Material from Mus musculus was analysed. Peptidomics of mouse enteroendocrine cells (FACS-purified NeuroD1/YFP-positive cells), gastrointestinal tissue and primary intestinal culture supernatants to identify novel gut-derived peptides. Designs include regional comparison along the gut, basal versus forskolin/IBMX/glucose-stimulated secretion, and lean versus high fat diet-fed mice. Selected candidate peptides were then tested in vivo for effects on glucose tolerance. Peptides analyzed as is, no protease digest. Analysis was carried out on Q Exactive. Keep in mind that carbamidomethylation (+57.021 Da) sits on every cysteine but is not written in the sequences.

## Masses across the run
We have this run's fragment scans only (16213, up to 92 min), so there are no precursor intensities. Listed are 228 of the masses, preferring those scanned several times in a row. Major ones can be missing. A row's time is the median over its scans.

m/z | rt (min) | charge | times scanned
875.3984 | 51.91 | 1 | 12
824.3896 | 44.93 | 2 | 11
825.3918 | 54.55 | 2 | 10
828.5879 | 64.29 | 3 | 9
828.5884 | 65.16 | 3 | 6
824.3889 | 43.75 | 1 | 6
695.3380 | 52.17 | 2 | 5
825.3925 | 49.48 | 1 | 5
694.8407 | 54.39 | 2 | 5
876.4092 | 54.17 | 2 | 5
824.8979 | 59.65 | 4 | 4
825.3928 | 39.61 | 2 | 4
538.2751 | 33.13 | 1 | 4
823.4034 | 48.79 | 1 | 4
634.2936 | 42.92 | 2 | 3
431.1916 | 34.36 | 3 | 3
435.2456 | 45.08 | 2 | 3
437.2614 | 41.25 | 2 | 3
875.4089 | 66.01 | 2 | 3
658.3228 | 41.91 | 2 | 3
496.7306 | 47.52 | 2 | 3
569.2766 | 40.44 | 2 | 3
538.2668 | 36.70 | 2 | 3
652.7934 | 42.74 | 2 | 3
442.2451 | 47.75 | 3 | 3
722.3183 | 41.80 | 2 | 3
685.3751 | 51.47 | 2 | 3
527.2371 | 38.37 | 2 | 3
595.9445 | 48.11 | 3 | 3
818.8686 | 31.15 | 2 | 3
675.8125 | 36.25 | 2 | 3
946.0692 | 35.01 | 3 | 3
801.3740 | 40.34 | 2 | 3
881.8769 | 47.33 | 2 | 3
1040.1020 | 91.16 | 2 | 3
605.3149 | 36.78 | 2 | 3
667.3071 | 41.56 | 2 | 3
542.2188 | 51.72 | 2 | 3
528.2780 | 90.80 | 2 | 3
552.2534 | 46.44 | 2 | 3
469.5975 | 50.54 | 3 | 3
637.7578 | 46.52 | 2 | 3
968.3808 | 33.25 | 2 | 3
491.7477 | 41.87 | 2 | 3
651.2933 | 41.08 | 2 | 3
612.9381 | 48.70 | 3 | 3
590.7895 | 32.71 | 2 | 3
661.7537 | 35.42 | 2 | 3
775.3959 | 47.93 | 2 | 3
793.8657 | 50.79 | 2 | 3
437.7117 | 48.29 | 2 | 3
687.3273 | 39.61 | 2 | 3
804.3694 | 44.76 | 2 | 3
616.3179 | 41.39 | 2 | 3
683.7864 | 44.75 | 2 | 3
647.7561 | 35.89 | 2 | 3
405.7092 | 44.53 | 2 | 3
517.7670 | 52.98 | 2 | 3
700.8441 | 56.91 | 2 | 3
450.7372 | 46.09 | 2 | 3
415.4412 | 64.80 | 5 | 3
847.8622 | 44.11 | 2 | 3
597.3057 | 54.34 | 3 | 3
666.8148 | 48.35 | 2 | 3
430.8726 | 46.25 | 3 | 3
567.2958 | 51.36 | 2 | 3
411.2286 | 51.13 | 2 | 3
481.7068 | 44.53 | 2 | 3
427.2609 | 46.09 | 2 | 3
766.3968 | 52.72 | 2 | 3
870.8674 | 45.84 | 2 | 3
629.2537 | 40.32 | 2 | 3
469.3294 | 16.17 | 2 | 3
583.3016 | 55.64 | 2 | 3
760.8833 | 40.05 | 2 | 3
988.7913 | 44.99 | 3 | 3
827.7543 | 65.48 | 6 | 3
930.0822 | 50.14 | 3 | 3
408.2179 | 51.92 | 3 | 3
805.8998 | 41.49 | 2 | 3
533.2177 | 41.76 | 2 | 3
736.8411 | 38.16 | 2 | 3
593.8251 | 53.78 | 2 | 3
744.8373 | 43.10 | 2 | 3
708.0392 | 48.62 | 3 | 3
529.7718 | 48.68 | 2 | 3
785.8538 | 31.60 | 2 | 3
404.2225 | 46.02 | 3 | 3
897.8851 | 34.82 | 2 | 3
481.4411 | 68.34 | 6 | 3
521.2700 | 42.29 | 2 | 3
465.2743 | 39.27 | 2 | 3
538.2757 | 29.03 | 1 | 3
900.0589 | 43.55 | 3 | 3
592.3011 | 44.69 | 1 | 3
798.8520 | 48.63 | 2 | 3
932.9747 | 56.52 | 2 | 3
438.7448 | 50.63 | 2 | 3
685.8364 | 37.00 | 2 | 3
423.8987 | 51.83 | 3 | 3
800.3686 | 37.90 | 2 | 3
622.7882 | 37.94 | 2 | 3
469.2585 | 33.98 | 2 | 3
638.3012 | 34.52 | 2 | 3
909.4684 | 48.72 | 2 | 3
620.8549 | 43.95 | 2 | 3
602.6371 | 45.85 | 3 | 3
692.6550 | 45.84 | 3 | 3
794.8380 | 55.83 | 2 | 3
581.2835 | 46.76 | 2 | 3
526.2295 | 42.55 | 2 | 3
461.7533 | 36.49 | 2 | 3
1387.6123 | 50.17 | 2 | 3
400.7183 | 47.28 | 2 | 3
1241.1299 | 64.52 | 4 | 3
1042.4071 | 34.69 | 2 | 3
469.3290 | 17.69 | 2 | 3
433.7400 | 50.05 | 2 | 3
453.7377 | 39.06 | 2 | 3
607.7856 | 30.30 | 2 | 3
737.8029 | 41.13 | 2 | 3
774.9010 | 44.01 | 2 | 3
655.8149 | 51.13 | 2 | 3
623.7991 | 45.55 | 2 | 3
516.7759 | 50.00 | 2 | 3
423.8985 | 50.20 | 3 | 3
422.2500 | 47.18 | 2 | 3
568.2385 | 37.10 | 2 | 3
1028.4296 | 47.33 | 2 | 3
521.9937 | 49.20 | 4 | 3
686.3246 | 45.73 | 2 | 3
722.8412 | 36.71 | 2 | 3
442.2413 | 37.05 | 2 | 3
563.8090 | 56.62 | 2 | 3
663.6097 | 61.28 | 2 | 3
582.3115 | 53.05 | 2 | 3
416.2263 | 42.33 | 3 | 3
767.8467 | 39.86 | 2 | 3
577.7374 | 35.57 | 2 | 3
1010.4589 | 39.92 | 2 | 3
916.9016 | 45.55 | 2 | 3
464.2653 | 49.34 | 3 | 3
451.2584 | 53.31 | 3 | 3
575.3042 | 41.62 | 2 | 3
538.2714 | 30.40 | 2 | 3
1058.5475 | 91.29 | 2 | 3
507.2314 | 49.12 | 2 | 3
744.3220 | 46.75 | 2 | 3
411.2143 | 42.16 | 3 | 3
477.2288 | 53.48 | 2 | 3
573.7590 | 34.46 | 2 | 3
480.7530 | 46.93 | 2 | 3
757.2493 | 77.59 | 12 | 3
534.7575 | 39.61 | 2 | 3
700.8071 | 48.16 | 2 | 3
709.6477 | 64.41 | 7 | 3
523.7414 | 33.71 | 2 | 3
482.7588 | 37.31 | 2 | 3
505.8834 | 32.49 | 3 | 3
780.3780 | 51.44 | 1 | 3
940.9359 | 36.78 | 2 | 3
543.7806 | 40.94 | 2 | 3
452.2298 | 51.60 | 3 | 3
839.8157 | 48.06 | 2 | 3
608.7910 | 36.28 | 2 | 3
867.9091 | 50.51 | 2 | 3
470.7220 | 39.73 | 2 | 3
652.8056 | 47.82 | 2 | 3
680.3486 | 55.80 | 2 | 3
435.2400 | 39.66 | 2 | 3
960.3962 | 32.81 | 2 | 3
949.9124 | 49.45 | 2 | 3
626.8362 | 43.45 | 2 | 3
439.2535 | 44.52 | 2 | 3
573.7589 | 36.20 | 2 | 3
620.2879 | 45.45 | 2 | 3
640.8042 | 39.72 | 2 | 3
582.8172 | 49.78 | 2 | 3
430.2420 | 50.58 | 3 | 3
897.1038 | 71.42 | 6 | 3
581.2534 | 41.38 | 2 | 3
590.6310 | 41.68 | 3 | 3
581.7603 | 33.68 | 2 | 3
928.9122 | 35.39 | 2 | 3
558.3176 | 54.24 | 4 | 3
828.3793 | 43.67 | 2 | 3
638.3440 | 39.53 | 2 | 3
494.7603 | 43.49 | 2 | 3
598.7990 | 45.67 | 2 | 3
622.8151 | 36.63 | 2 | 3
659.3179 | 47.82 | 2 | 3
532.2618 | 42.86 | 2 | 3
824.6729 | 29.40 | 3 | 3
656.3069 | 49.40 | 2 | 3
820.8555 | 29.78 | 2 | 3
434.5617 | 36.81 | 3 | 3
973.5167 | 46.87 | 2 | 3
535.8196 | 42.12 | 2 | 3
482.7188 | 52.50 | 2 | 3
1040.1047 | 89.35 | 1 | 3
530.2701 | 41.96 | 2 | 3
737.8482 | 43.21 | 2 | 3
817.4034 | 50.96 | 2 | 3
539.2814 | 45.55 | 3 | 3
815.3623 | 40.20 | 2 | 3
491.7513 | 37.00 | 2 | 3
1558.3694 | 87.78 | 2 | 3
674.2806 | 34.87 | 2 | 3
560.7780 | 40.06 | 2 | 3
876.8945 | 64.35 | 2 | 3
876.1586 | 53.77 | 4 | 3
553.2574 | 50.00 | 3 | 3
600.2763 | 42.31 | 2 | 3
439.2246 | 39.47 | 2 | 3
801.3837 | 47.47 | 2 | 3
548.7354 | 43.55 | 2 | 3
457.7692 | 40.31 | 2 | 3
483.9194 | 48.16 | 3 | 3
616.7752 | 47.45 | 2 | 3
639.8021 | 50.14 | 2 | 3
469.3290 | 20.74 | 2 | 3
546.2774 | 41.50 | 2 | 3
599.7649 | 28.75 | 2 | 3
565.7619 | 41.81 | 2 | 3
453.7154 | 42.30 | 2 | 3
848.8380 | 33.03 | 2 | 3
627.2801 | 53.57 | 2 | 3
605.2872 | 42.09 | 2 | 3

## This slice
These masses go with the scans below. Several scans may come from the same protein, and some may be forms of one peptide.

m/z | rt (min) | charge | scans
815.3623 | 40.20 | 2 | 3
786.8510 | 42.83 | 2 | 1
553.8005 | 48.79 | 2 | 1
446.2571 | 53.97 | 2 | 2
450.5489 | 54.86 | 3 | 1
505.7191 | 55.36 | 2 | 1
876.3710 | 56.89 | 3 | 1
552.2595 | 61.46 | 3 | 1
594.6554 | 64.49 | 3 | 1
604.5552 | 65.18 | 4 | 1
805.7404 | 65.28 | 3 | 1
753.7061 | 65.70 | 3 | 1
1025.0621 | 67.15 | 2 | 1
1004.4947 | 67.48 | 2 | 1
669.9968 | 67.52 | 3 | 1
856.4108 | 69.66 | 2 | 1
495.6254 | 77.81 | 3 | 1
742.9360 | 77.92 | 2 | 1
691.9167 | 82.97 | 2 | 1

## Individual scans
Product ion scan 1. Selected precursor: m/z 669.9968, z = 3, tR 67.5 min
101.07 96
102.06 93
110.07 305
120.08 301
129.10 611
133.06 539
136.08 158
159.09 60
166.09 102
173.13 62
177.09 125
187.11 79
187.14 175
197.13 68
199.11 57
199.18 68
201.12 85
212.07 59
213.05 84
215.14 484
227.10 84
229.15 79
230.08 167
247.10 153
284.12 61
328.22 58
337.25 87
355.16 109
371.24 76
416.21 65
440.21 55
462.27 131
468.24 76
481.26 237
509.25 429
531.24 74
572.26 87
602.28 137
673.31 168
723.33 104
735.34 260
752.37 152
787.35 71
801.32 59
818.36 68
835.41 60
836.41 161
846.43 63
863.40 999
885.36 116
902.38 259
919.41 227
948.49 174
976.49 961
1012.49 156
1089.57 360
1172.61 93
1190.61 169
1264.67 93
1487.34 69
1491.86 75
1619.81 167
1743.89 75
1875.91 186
Top candidate: (-17.03)-QLFHPEQLITGKEDAANN, probability 99%
Protein: Tubulin alpha-1B chain (Tuba1b, P05213) (or a close relative)
Assigned peaks: 101.07 [immonium Q], 102.06 [immonium E], 110.07 [immonium H], 120.08 [immonium F], 133.06 [y1], 187.14 [internal-IT-CO], 197.13 [a2], 199.11 [internal-PE-CO], 215.14 [internal-IT], 227.10 [internal-PE], 230.08 [y2-NH3], 247.10 [y2], 328.22 [internal-LIT], 355.16 [b3-NH3], 416.21 [internal-TGKE], 468.24 [internal-PEQL], 481.26 [a4], 509.25 [b4], 735.34 [b6], 818.36 [y8], 835.41 [a7], 863.40 [b7], 902.38 [y9-NH3], 919.41 [y9], 948.49 [a8], 976.49 [b8], 1089.57 [b9], 1172.61 [b10-H2O], 1190.61 [b10], 1619.81 [b14], 1875.91 [b17]

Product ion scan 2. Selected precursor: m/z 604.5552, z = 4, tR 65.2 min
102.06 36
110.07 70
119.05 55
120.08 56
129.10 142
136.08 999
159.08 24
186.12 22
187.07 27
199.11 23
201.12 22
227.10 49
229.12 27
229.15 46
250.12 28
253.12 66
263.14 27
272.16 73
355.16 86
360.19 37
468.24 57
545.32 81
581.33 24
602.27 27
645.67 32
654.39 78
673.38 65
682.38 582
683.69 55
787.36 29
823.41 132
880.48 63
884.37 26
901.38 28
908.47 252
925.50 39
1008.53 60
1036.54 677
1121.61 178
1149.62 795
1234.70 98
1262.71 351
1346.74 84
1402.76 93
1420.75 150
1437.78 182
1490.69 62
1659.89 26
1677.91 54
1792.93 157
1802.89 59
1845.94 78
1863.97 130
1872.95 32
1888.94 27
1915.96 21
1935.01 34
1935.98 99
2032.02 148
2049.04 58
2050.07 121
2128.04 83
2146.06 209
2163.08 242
Top candidate: RQLFHPEQLITGKEDAANNYA, probability 99%
Protein: Tubulin alpha-1B chain (Tuba1b, P05213) (or a close relative)
Assigned peaks: 102.06 [immonium E], 110.07 [immonium H], 120.08 [immonium F], 136.08 [immonium Y], 159.08 [internal-TG], 186.12 [internal-GK], 187.07 [internal-DA], 199.11 [internal-PE-CO], 227.10 [internal-PE], 253.12 [y2], 272.16 [internal-ITG], 355.16 [internal-PEQ], 468.24 [internal-PEQL], 545.32 [b4], 581.33 [internal-PEQLI], 645.67 [b17 3+], 654.39 [a5], 673.38 [b11-H2O 2+], 682.38 [b5], 683.69 [b18 3+], 880.48 [a7], 908.47 [b7], 1008.53 [a8], 1036.54 [b8], 1149.62 [b9], 1234.70 [a10], 1262.71 [b10], 1346.74 [b11-NH3], 1402.76 [b12-H2O], 1420.75 [b12], 1490.69 [y14-NH3], 1659.89 [b14-H2O], 1677.91 [b14], 1792.93 [b15], 1845.94 [b16-H2O], 1863.97 [b16], 1935.01 [b17], 2032.02 [b18-NH3], 2049.04 [b18], 2146.06 [b19-NH3], 2163.08 [b19]

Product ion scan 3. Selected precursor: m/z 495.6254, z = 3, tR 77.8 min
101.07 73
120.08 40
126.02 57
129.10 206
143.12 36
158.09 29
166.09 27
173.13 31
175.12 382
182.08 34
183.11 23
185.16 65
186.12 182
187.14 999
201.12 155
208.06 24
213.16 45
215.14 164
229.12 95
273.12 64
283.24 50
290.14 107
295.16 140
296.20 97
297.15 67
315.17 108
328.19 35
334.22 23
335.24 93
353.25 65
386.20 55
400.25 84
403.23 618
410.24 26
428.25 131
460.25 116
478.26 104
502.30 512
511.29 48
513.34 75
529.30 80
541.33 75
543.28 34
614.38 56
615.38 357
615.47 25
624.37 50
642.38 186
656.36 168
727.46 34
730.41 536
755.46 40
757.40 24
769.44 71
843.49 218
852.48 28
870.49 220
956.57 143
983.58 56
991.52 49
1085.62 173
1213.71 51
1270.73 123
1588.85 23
Top candidate: TIGKEIIDLVLDR, probability 99%
Protein: Tubulin alpha-1B chain (Tuba1b, P05213) (or a close relative)
Assigned peaks: 158.09 [y1-NH3], 175.12 [y1], 185.16 [internal-LV-CO], 186.12 [internal-GK], 187.14 [a2], 201.12 [internal-ID-CO], 213.16 [internal-LV], 215.14 [b2], 229.12 [internal-ID], 273.12 [y2-NH3], 290.14 [y2], 297.15 [internal-GKE-H2O], 315.17 [internal-GKE], 328.19 [internal-DLV], 386.20 [y3-NH3], 400.25 [b4], 403.23 [y3], 428.25 [internal-IGKE], 502.30 [y4], 511.29 [b5-H2O], 529.30 [b5], 614.38 [a6], 615.38 [y5], 624.37 [b6-H2O], 642.38 [b6], 727.46 [a7], 730.41 [y6], 755.46 [b7], 843.49 [y7], 852.48 [b8-H2O], 870.49 [b8], 956.57 [y8], 983.58 [b9], 1085.62 [y9], 1213.71 [y10], 1270.73 [y11]

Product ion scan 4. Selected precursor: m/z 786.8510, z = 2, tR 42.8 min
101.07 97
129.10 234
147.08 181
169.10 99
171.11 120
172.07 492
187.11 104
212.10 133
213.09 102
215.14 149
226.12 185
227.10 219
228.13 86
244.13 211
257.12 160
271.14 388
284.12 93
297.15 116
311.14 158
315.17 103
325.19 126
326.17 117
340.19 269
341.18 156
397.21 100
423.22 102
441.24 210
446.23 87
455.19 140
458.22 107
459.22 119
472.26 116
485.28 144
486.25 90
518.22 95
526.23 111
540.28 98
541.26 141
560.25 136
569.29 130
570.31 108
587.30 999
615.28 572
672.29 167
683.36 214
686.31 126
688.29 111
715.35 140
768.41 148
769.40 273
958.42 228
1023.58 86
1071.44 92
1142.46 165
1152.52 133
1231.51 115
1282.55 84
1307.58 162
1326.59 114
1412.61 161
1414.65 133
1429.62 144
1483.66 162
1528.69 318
Top candidate: GNVAGDSKNDPPMEAA, probability 99%
Protein: Elongation factor 1-alpha 1 (Eef1a1, P10126)
Assigned peaks: 172.07 [b2], 228.13 [internal-VAG], 271.14 [b3], 455.19 [internal-PPME], 518.22 [y5], 526.23 [internal-PPMEA], 615.28 [y6], 958.42 [b10], 1152.52 [b12], 1231.51 [y12], 1412.61 [b14], 1483.66 [b15]

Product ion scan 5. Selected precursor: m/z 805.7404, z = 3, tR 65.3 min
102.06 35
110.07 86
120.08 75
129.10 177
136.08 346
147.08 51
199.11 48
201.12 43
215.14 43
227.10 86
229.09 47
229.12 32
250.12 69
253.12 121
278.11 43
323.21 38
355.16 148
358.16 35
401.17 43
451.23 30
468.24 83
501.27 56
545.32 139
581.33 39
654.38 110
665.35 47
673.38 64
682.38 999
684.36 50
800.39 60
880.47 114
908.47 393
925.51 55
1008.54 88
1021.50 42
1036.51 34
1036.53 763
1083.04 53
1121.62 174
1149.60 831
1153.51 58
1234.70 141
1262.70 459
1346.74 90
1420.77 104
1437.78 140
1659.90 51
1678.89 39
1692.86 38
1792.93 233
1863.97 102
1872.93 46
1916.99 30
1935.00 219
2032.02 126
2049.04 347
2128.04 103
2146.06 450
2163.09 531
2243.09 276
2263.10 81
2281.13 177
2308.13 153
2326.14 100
Same neutral mass as scan 2, at another charge and at about the same time. Recurring here: that scan's b10, b12, b15, b16, b17, b18, b19 and y2.
Top candidate: RQLFHPEQLITGKEDAANNYA, probability 99%
Protein: Tubulin alpha-1B chain (Tuba1b, P05213) (or a close relative)
Assigned peaks: 102.06 [immonium E], 110.07 [immonium H], 120.08 [immonium F], 136.08 [immonium Y], 199.11 [internal-PE-CO], 215.14 [internal-IT], 227.10 [internal-PE], 229.09 [internal-NN], 250.12 [internal-NY-CO], 253.12 [y2], 278.11 [internal-NY], 355.16 [internal-PEQ], 468.24 [internal-PEQL], 545.32 [b4], 581.33 [internal-PEQLI], 654.38 [a5], 665.35 [b5-NH3], 682.38 [b5], 908.47 [b7], 1008.54 [a8], 1036.53 [b8], 1121.62 [a9], 1149.60 [b9], 1153.51 [y11], 1234.70 [a10], 1262.70 [b10], 1346.74 [b11-NH3], 1420.77 [b12], 1659.90 [b14-H2O], 1792.93 [b15], 1863.97 [b16], 1916.99 [b17-H2O], 1935.00 [b17], 2032.02 [b18-NH3], 2049.04 [b18], 2146.06 [b19-NH3], 2163.09 [b19], 2308.13 [b20-H2O], 2326.14 [b20]

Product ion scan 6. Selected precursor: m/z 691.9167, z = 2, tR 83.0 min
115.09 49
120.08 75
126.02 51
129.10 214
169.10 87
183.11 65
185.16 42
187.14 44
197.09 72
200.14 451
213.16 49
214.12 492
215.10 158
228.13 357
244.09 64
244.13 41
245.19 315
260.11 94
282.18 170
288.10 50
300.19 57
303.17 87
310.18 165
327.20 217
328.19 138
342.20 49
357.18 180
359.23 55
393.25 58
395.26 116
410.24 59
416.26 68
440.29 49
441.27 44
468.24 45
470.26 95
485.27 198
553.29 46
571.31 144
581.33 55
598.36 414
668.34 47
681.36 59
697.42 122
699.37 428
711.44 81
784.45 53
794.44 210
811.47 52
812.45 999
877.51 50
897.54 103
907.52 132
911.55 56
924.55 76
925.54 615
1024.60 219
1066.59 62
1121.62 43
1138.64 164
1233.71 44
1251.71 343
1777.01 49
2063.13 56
Top candidate: (+42.01)-ATLKDQLIVNLL, probability 99%
Protein: L-lactate dehydrogenase A chain (Ldha, P06151)
Assigned peaks: 185.16 [internal-IV-CO], 197.09 [b2-H2O], 200.14 [internal-NL-CO], 213.16 [internal-IV], 214.12 [internal-VN], 215.10 [b2], 228.13 [internal-NL], 244.09 [internal-DQ], 244.13 [internal-KD], 245.19 [y2], 300.19 [a3], 310.18 [b3-H2O], 327.20 [internal-IVN], 328.19 [b3], 342.20 [y3-NH3], 357.18 [internal-DQL], 359.23 [y3], 441.27 [y4-NH3], 470.26 [internal-DQLI], 485.27 [internal-LKDQ], 553.29 [b5-H2O], 571.31 [b5], 681.36 [b6-H2O], 699.37 [b6], 784.45 [a7], 794.44 [b7-H2O], 812.45 [b7], 897.54 [a8], 907.52 [b8-H2O], 925.54 [b8], 1024.60 [b9], 1121.62 [b10-NH3], 1138.64 [b10], 1233.71 [b11-H2O]

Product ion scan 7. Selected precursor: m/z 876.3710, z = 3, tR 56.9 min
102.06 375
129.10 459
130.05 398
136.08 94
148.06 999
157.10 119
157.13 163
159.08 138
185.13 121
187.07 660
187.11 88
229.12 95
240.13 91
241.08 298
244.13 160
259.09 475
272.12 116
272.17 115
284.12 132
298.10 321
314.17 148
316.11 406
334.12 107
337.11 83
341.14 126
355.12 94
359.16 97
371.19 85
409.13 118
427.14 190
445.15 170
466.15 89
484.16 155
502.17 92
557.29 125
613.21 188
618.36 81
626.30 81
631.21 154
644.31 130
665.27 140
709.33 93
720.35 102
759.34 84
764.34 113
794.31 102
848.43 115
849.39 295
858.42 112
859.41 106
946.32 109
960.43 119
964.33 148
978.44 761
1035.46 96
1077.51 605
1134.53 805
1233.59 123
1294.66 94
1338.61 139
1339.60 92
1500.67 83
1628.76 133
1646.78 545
Top candidate: ALEKDYEEVGVDSVEGEGEEEGEE, probability 99%
Protein: Tubulin alpha-1B chain (Tuba1b, P05213) (or a close relative)
Assigned peaks: 102.06 [immonium E], 129.10 [internal-VG-CO], 130.05 [y1-H2O], 136.08 [immonium Y], 148.06 [y1], 157.10 [internal-VG], 157.13 [a2], 159.08 [internal-EG-CO], 185.13 [b2], 187.07 [internal-EG], 187.11 [internal-SV], 229.12 [internal-EV], 244.13 [internal-KD], 259.09 [y2-H2O], 272.12 [internal-GVD], 314.17 [b3], 316.11 [y3-H2O], 334.12 [y3], 359.16 [internal-GVDS], 371.19 [internal-VGVD], 445.15 [y4-H2O], 557.29 [b5], 709.33 [b13-H2O 2+], 720.35 [b6], 849.39 [b7], 946.32 [y9-H2O], 960.43 [b8-H2O], 964.33 [y9], 978.44 [b8], 1077.51 [b9], 1134.53 [b10], 1233.59 [b11]

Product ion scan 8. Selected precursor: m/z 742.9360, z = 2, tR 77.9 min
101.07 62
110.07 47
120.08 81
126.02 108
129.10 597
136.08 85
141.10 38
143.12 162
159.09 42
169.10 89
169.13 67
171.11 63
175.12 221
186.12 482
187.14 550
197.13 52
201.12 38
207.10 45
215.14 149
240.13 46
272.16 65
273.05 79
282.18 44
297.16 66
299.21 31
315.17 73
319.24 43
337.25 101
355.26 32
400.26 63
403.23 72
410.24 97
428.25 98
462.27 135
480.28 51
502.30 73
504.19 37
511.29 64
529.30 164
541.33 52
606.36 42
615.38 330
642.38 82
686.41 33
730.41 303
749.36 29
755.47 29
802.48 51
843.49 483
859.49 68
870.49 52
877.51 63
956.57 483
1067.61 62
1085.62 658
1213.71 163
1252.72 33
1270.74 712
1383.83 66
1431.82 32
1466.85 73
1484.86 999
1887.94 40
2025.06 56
Same neutral mass as scan 3, in a different charge state and at about the same time. The peaks in common include that scan's y4, y5, y6, y7, y8, y9, y10 and y11.
Top candidate: TIGKEIIDLVLDR, probability 99%
Protein: Tubulin alpha-1B chain (Tuba1b, P05213) (or a close relative)
Assigned peaks: 143.12 [internal-IG-CO], 171.11 [internal-IG], 175.12 [y1], 186.12 [internal-GK], 187.14 [a2], 197.13 [b2-H2O], 215.14 [b2], 272.16 [b3], 297.16 [internal-GKE-H2O], 299.21 [internal-IGK], 315.17 [internal-GKE], 400.26 [b4], 403.23 [y3], 428.25 [internal-IGKE], 502.30 [y4], 511.29 [b5-H2O], 529.30 [b5], 615.38 [y5], 642.38 [b6], 730.41 [y6], 755.47 [b7], 843.49 [y7], 870.49 [b8], 956.57 [y8], 1067.61 [y9-H2O], 1085.62 [y9], 1213.71 [y10], 1252.72 [y11-H2O], 1270.74 [y11], 1383.83 [y12], 1484.86 [precursor]

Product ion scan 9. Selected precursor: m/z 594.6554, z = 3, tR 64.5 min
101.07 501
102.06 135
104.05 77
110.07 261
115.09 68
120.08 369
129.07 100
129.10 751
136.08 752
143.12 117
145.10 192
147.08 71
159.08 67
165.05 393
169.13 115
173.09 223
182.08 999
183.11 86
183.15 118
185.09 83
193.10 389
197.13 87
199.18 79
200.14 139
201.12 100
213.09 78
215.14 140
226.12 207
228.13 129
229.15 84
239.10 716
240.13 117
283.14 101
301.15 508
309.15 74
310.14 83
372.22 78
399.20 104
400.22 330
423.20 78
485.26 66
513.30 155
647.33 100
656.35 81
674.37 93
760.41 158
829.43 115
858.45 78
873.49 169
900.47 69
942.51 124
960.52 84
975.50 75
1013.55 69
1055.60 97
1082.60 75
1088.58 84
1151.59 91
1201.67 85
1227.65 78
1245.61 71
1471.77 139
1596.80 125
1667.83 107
Top candidate: TAQVIILNHPGQISAGY, probability 90%
Protein: Elongation factor 1-alpha 1 (Eef1a1, P10126)
Assigned peaks: 101.07 [immonium Q], 110.07 [immonium H], 136.08 [immonium Y], 145.10 [a2], 173.09 [b2], 182.08 [y1], 239.10 [y2], 283.14 [b3-H2O], 301.15 [b3], 310.14 [y3], 372.22 [a4], 400.22 [b4], 513.30 [b5]

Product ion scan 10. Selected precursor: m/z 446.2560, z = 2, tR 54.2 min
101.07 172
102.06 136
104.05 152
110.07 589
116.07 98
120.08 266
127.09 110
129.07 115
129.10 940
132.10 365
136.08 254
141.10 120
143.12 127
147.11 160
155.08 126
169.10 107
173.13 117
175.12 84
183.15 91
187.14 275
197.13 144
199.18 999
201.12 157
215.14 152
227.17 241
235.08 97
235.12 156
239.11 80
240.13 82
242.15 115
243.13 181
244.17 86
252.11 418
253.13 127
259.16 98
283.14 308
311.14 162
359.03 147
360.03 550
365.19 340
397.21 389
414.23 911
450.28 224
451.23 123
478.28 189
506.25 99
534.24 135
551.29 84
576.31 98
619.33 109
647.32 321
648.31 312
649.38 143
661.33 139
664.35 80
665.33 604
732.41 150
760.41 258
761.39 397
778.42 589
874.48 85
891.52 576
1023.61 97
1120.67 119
Top candidate: ILNHPGQI, probability 95%
Protein: Elongation factor 1-alpha 1 (Eef1a1, P10126) (or a close relative)
Assigned peaks: 101.07 [immonium Q], 110.07 [immonium H], 132.10 [y1], 199.18 [a2], 227.17 [b2], 242.15 [y2-H2O], 243.13 [y2-NH3], 283.14 [internal-PGQ], 365.19 [internal-LNH], 397.21 [y4-NH3], 414.23 [y4], 450.28 [a4], 478.28 [b4], 551.29 [y5], 648.31 [y6-NH3], 665.33 [y6], 732.41 [a7], 760.41 [b7], 761.39 [y7-NH3], 778.42 [y7]

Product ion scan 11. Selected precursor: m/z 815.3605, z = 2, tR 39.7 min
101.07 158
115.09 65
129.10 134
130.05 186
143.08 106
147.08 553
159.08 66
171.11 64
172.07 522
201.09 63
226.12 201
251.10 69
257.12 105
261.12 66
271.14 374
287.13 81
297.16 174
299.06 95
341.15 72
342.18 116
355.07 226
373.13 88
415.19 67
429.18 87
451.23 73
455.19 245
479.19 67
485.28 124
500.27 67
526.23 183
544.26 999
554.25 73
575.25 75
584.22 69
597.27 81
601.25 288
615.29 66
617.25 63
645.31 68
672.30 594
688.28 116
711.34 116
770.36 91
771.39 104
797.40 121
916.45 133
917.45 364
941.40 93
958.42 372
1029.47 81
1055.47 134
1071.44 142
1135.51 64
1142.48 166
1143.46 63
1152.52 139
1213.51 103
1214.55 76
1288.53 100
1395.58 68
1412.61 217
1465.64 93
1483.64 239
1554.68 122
Compared with scan 4, the neutral mass is about 57.02 Da heavier. Shared peaks include scan 4's b2, b3, b10, b12, b14 and b15. Moved by the same mass: scan 4's y5 to 575.25 (y6 here), y6 to 672.30 (y7 here), y12 to 1288.53 (y13 here).
Top candidate: GNVAGDSKNDPPMEAAG, probability 99%
Protein: Elongation factor 1-alpha 1 (Eef1a1, P10126)
Assigned peaks: 115.09 [internal-AA-CO], 143.08 [internal-AA], 147.08 [y2], 171.11 [internal-VA], 172.07 [b2], 201.09 [internal-EA], 271.14 [b3], 342.18 [b4], 429.18 [internal-PMEA], 455.19 [internal-PPME], 526.23 [internal-PPMEA], 575.25 [y6], 597.27 [internal-PPMEAA], 601.25 [b7], 672.30 [y7], 711.34 [b8-H2O], 941.40 [b10-NH3], 958.42 [b10], 1029.47 [y10], 1055.47 [b11], 1135.51 [b12-NH3], 1152.52 [b12], 1213.51 [y12-H2O], 1288.53 [y13], 1395.58 [b14-NH3], 1412.61 [b14], 1465.64 [b15-H2O], 1483.64 [b15], 1554.68 [b16]

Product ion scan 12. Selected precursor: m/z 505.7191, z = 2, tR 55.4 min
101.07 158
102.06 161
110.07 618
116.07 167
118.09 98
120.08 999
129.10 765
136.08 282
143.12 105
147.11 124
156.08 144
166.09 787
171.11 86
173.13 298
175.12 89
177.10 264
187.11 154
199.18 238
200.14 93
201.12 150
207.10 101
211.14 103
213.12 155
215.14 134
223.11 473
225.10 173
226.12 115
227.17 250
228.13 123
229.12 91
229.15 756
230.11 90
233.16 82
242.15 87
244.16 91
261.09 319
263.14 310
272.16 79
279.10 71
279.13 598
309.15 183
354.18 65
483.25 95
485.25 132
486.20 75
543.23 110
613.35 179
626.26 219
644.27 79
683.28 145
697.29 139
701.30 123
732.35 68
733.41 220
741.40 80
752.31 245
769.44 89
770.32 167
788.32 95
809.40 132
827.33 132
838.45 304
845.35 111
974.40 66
Top candidate: HSFGGGTGSGF, probability 98%
Protein: Tubulin alpha-1B chain (Tuba1b, P05213) (or a close relative)
Assigned peaks: 110.07 [immonium H], 120.08 [immonium F], 166.09 [y1], 223.11 [y2], 225.10 [b2], 486.20 [b5], 543.23 [b6], 626.26 [b7-H2O], 644.27 [b7], 683.28 [b8-H2O], 701.30 [b8], 770.32 [b9-H2O], 788.32 [b9], 827.33 [b10-H2O], 845.35 [b10]

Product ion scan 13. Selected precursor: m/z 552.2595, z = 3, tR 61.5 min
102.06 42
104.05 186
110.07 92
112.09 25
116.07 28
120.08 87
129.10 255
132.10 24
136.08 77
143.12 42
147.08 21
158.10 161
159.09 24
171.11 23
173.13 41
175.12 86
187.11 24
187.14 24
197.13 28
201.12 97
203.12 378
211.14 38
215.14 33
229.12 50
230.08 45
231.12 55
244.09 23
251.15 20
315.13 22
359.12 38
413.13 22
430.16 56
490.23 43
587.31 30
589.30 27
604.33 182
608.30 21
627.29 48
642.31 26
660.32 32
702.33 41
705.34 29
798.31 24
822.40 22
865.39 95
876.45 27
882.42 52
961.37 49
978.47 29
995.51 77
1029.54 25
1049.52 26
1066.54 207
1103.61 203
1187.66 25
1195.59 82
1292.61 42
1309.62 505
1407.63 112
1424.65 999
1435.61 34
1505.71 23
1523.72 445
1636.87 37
Top candidate: MVDNEAIYDICRR, probability 99%
Protein: Tubulin alpha-1B chain (Tuba1b, P05213) (or a close relative)
Assigned peaks: 102.06 [immonium E], 104.05 [immonium M], 112.09 [immonium R-NH3], 136.08 [immonium Y], 175.12 [y1], 201.12 [internal-DI-CO], 203.12 [a2], 229.12 [internal-DI], 230.08 [internal-DN], 231.12 [b2], 244.09 [internal-NE], 315.13 [internal-NEA], 359.12 [internal-DNE], 430.16 [internal-DNEA], 587.31 [y4-NH3], 589.30 [y9-H2O 2+], 604.33 [y4], 702.33 [y5-NH3], 865.39 [y6-NH3], 882.42 [y6], 978.47 [y7-NH3], 995.51 [y7], 1049.52 [y8-NH3], 1066.54 [y8], 1195.59 [y9], 1292.61 [y10-NH3], 1309.62 [y10], 1407.63 [y11-NH3], 1424.65 [y11], 1505.71 [y12-H2O], 1523.72 [y12]

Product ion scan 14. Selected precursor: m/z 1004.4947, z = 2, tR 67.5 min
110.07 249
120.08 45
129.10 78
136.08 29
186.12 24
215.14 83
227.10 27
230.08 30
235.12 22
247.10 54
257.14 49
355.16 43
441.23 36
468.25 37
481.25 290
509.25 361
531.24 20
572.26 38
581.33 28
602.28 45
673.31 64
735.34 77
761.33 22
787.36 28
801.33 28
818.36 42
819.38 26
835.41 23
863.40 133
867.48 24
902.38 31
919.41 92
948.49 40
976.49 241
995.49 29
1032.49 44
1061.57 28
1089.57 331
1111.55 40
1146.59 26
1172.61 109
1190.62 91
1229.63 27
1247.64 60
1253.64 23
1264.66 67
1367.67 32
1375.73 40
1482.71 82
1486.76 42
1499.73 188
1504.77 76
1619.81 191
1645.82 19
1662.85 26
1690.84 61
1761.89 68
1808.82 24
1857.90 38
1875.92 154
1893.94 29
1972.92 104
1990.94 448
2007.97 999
Same neutral mass as scan 1, at another charge and at about the same time. The peaks in common include scan 1's b8, b9, b10, b14, b17, y2, y8 and y9.
Top candidate: (-17.03)-QLFHPEQLITGKEDAANN, probability 99%
Protein: Tubulin alpha-1B chain (Tuba1b, P05213) (or a close relative)
Assigned peaks: 110.07 [immonium H], 120.08 [immonium F], 186.12 [internal-GK], 215.14 [internal-IT], 227.10 [internal-PE], 230.08 [y2-NH3], 235.12 [internal-HP], 247.10 [y2], 355.16 [internal-PEQ], 468.25 [internal-PEQL], 481.25 [a4], 509.25 [b4], 581.33 [internal-PEQLI], 735.34 [b6], 761.33 [y7], 801.33 [y8-NH3], 818.36 [y8], 835.41 [a7], 863.40 [b7], 902.38 [y9-NH3], 919.41 [y9], 948.49 [a8], 976.49 [b8], 1032.49 [y10], 1061.57 [a9], 1089.57 [b9], 1172.61 [b10-H2O], 1190.62 [b10], 1229.63 [b11-H2O], 1247.64 [b11], 1375.73 [b12], 1482.71 [y14-NH3], 1486.76 [b13-H2O], 1499.73 [y14], 1504.77 [b13], 1619.81 [b14], 1662.85 [a15], 1690.84 [b15], 1761.89 [b16], 1857.90 [b17-H2O], 1875.92 [b17], 2007.97 [precursor]

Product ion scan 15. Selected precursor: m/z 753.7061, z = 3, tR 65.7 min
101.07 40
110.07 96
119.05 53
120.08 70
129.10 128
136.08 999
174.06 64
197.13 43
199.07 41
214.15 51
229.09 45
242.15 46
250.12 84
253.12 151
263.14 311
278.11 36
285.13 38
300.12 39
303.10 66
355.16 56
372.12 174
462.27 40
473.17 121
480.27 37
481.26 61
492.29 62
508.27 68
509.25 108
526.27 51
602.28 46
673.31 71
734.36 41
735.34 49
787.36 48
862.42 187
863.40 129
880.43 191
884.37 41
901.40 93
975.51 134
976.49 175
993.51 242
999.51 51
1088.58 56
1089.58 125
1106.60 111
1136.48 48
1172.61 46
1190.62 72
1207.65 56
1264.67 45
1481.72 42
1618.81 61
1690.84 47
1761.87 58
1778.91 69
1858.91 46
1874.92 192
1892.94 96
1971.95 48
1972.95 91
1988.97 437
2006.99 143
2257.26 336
Relative to scan 2, this peptide measures about 156.10 Da lighter. Shared peaks include that scan's y2. Moved by the same mass: that scan's b5 to 526.27 (b4 here), b8 to 880.43 (b7 here), b9 to 993.51 (b8 here), b10 to 1106.60 (b9 here), b12 to 1264.67 (b11 here).
Top candidate: QLFHPEQLITGKEDAANNYA, probability 99%
Protein: Tubulin alpha-1B chain (Tuba1b, P05213) (or a close relative)
Assigned peaks: 101.07 [a1], 110.07 [immonium H], 120.08 [immonium F], 136.08 [immonium Y], 214.15 [a2], 229.09 [internal-NN], 242.15 [b2], 250.12 [internal-NY-CO], 253.12 [y2], 278.11 [internal-NY], 285.13 [internal-FH], 355.16 [internal-PEQ], 508.27 [b4-H2O], 509.25 [b4-NH3], 526.27 [b4], 734.36 [b6-H2O], 735.34 [b6-NH3], 862.42 [b7-H2O], 863.40 [b7-NH3], 880.43 [b7], 975.51 [b8-H2O], 976.49 [b8-NH3], 993.51 [b8], 1088.58 [b9-H2O], 1089.58 [b9-NH3], 1106.60 [b9], 1136.48 [y11-NH3], 1190.62 [b10-NH3], 1207.65 [b10], 1264.67 [b11], 1618.81 [b14-H2O], 1690.84 [b15-NH3], 1761.87 [b16-NH3], 1778.91 [b16], 1874.92 [b17-H2O], 1892.94 [b17], 1988.97 [b18-H2O], 2006.99 [b18]

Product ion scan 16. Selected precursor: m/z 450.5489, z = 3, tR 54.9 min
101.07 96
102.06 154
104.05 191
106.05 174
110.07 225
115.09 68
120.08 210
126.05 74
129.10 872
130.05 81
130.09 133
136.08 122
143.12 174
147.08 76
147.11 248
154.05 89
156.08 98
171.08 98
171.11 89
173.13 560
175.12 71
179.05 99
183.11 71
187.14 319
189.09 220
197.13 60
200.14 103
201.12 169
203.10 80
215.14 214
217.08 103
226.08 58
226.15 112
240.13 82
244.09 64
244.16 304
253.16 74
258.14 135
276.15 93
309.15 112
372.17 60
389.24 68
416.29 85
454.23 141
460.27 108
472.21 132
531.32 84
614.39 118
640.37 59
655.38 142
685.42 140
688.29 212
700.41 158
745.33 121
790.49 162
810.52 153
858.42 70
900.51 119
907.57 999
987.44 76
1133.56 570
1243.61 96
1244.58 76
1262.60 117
Top candidate: SEAREDMAALEK, probability 99%
Protein: Tubulin alpha-1B chain (Tuba1b, P05213) (or a close relative)
Assigned peaks: 102.06 [immonium E], 104.05 [immonium M], 129.10 [y1-H2O], 130.09 [y1-NH3], 147.11 [y1], 189.09 [a2], 217.08 [b2], 258.14 [y2-H2O], 276.15 [y2], 389.24 [y3], 460.27 [y4], 472.21 [internal-ARED], 531.32 [y5], 688.29 [b6], 1133.56 [y10], 1244.58 [y11-H2O], 1262.60 [y11]

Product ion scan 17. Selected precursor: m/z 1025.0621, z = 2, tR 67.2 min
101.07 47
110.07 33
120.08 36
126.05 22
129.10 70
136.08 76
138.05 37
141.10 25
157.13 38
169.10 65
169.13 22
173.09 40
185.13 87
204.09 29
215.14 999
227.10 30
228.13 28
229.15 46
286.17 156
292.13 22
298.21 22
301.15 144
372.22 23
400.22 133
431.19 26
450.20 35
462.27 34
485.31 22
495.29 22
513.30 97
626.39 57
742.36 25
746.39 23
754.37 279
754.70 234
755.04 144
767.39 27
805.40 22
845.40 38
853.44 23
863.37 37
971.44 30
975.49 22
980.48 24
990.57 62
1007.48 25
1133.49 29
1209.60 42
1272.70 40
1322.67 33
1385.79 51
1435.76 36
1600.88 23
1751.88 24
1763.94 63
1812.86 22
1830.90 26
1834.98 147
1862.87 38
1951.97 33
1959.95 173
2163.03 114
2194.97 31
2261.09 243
Compared with scan 9, the neutral mass is about 267.17 Da heavier. Shared peaks include that scan's b2, b3, b4 and b5.
Top candidate: TAQVIILNHPGQISAGYAPV, probability 99%
Protein: Elongation factor 1-alpha 1 (Eef1a1, P10126)
Assigned peaks: 110.07 [immonium H], 136.08 [immonium Y], 141.10 [internal-AP-CO], 169.10 [internal-AP], 173.09 [b2], 215.14 [y2], 228.13 [internal-QV], 286.17 [y3], 292.13 [internal-AGY], 301.15 [b3], 372.22 [a4], 400.22 [b4], 485.31 [a5], 495.29 [b5-H2O], 513.30 [b5], 626.39 [b6], 990.57 [b9], 1272.70 [b12], 1385.79 [b13], 1600.88 [b16], 1763.94 [b17], 1834.98 [b18]

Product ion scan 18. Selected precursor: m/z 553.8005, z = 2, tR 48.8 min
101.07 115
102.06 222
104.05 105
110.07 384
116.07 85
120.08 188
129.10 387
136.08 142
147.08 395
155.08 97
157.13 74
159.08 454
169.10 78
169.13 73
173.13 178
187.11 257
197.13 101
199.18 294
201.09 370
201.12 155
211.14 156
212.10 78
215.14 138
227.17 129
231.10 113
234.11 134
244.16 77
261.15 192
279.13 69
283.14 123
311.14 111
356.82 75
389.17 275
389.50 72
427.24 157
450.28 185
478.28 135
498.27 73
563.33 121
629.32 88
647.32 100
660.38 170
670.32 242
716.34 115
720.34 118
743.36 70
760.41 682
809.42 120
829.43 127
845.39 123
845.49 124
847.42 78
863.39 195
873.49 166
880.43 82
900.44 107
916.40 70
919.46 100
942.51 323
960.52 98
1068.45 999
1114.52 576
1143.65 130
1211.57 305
Relative to scan 10, this peptide measures about 215.09 Da heavier. Shared peaks include that scan's b2, b4 and b7. Moved by the same mass: that scan's y4 to 629.32 (y7 here), y6 to 880.43 (y9 here).
Top candidate: ILNHPGQISAG, probability 99%
Protein: Elongation factor 1-alpha 1 (Eef1a1, P10126) (or a close relative)
Assigned peaks: 110.07 [immonium H], 147.08 [y2], 199.18 [a2], 227.17 [b2], 234.11 [y3], 283.14 [internal-PGQ], 450.28 [a4], 478.28 [b4], 629.32 [y7], 760.41 [b7], 863.39 [y9-NH3], 873.49 [b8], 880.43 [y9], 942.51 [b9-H2O], 960.52 [b9]
Likely interfering peptide: RGNVAGDSKNDPPMEA, 3+, precursor 553.26. Ions: 427.24 [b4], 670.32 [b7], 1114.52 [b11], 1211.57 [b12]

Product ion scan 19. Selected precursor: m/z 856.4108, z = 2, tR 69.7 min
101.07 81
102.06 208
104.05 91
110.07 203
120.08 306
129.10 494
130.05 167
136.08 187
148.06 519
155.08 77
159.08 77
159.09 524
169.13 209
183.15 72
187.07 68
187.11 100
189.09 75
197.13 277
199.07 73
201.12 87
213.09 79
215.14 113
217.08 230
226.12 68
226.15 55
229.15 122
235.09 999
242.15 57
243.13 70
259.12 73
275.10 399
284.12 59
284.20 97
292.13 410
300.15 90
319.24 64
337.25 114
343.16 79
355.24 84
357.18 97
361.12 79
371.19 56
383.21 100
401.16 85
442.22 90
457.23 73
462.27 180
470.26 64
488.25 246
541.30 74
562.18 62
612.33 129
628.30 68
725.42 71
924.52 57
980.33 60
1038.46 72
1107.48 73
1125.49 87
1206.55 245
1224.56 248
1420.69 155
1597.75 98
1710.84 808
Top candidate: GWVLGEHGDSSVPVWS, probability 85% or other, probability 15%
Protein: L-lactate dehydrogenase A chain (Ldha, P06151)
Assigned peaks: 102.06 [immonium E], 110.07 [immonium H], 159.09 [immonium W], 292.13 [y2], 300.15 [internal-LGE], 371.19 [internal-SSVP], 383.21 [internal-PVW], 488.25 [y4], 1038.46 [b10], 1107.48 [b11-H2O], 1125.49 [b11], 1206.55 [b12-H2O], 1224.56 [b12], 1420.69 [b14]

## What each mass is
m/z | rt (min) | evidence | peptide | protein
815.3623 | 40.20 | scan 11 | GNVAGDSKNDPPMEAAG | Eef1a1
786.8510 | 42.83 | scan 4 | GNVAGDSKNDPPMEAA | Eef1a1
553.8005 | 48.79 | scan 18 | ILNHPGQISAG | Eef1a1 (or a close relative)
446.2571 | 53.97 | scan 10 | ILNHPGQI | Eef1a1 (or a close relative)
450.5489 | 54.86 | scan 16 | SEAREDMAALEK | Tuba1b (or a close relative)
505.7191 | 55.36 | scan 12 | HSFGGGTGSGF | Tuba1b (or a close relative)
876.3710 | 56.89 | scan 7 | ALEKDYEEVGVDSVEGEGEEEGEE | Tuba1b (or a close relative)
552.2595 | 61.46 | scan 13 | MVDNEAIYDICRR | Tuba1b (or a close relative)
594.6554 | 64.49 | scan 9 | TAQVIILNHPGQISAGY | Eef1a1
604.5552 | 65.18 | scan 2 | RQLFHPEQLITGKEDAANNYA | Tuba1b (or a close relative)
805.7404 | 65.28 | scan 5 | RQLFHPEQLITGKEDAANNYA | Tuba1b (or a close relative)
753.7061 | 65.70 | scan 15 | QLFHPEQLITGKEDAANNYA | Tuba1b (or a close relative)
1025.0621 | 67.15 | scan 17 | TAQVIILNHPGQISAGYAPV | Eef1a1
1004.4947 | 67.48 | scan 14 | (-17.03)-QLFHPEQLITGKEDAANN | Tuba1b (or a close relative)
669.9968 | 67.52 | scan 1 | (-17.03)-QLFHPEQLITGKEDAANN | Tuba1b (or a close relative)
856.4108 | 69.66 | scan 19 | GWVLGEHGDSSVPVWS | Ldha
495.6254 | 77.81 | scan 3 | TIGKEIIDLVLDR | Tuba1b (or a close relative)
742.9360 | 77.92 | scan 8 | TIGKEIIDLVLDR | Tuba1b (or a close relative)
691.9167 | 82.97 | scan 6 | (+42.01)-ATLKDQLIVNLL | Ldha

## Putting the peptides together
- Scans 1, 2, 3, 5, 7, 8, 12, 13, 14, 15 and 16: 8 peptides of Tubulin alpha-1B chain (Tuba1b, P05213). These scans cover residues 84-104, 109-121, 139-149, 203-215 and 419-450 of its 451 residues. Each could also come from a close relative.
- Scans 4, 9, 10, 11, 17 and 18: 6 peptides of Elongation factor 1-alpha 1 (Eef1a1, P10126). These scans cover residues 323-339 and 341-360 of its 462 residues. 2 of the peptides could also come from a close relative.
- Scans 6 and 19: 2 peptides of L-lactate dehydrogenase A chain (Ldha, P06151). These scans cover residues 2-13 and 187-202 of its 332 residues.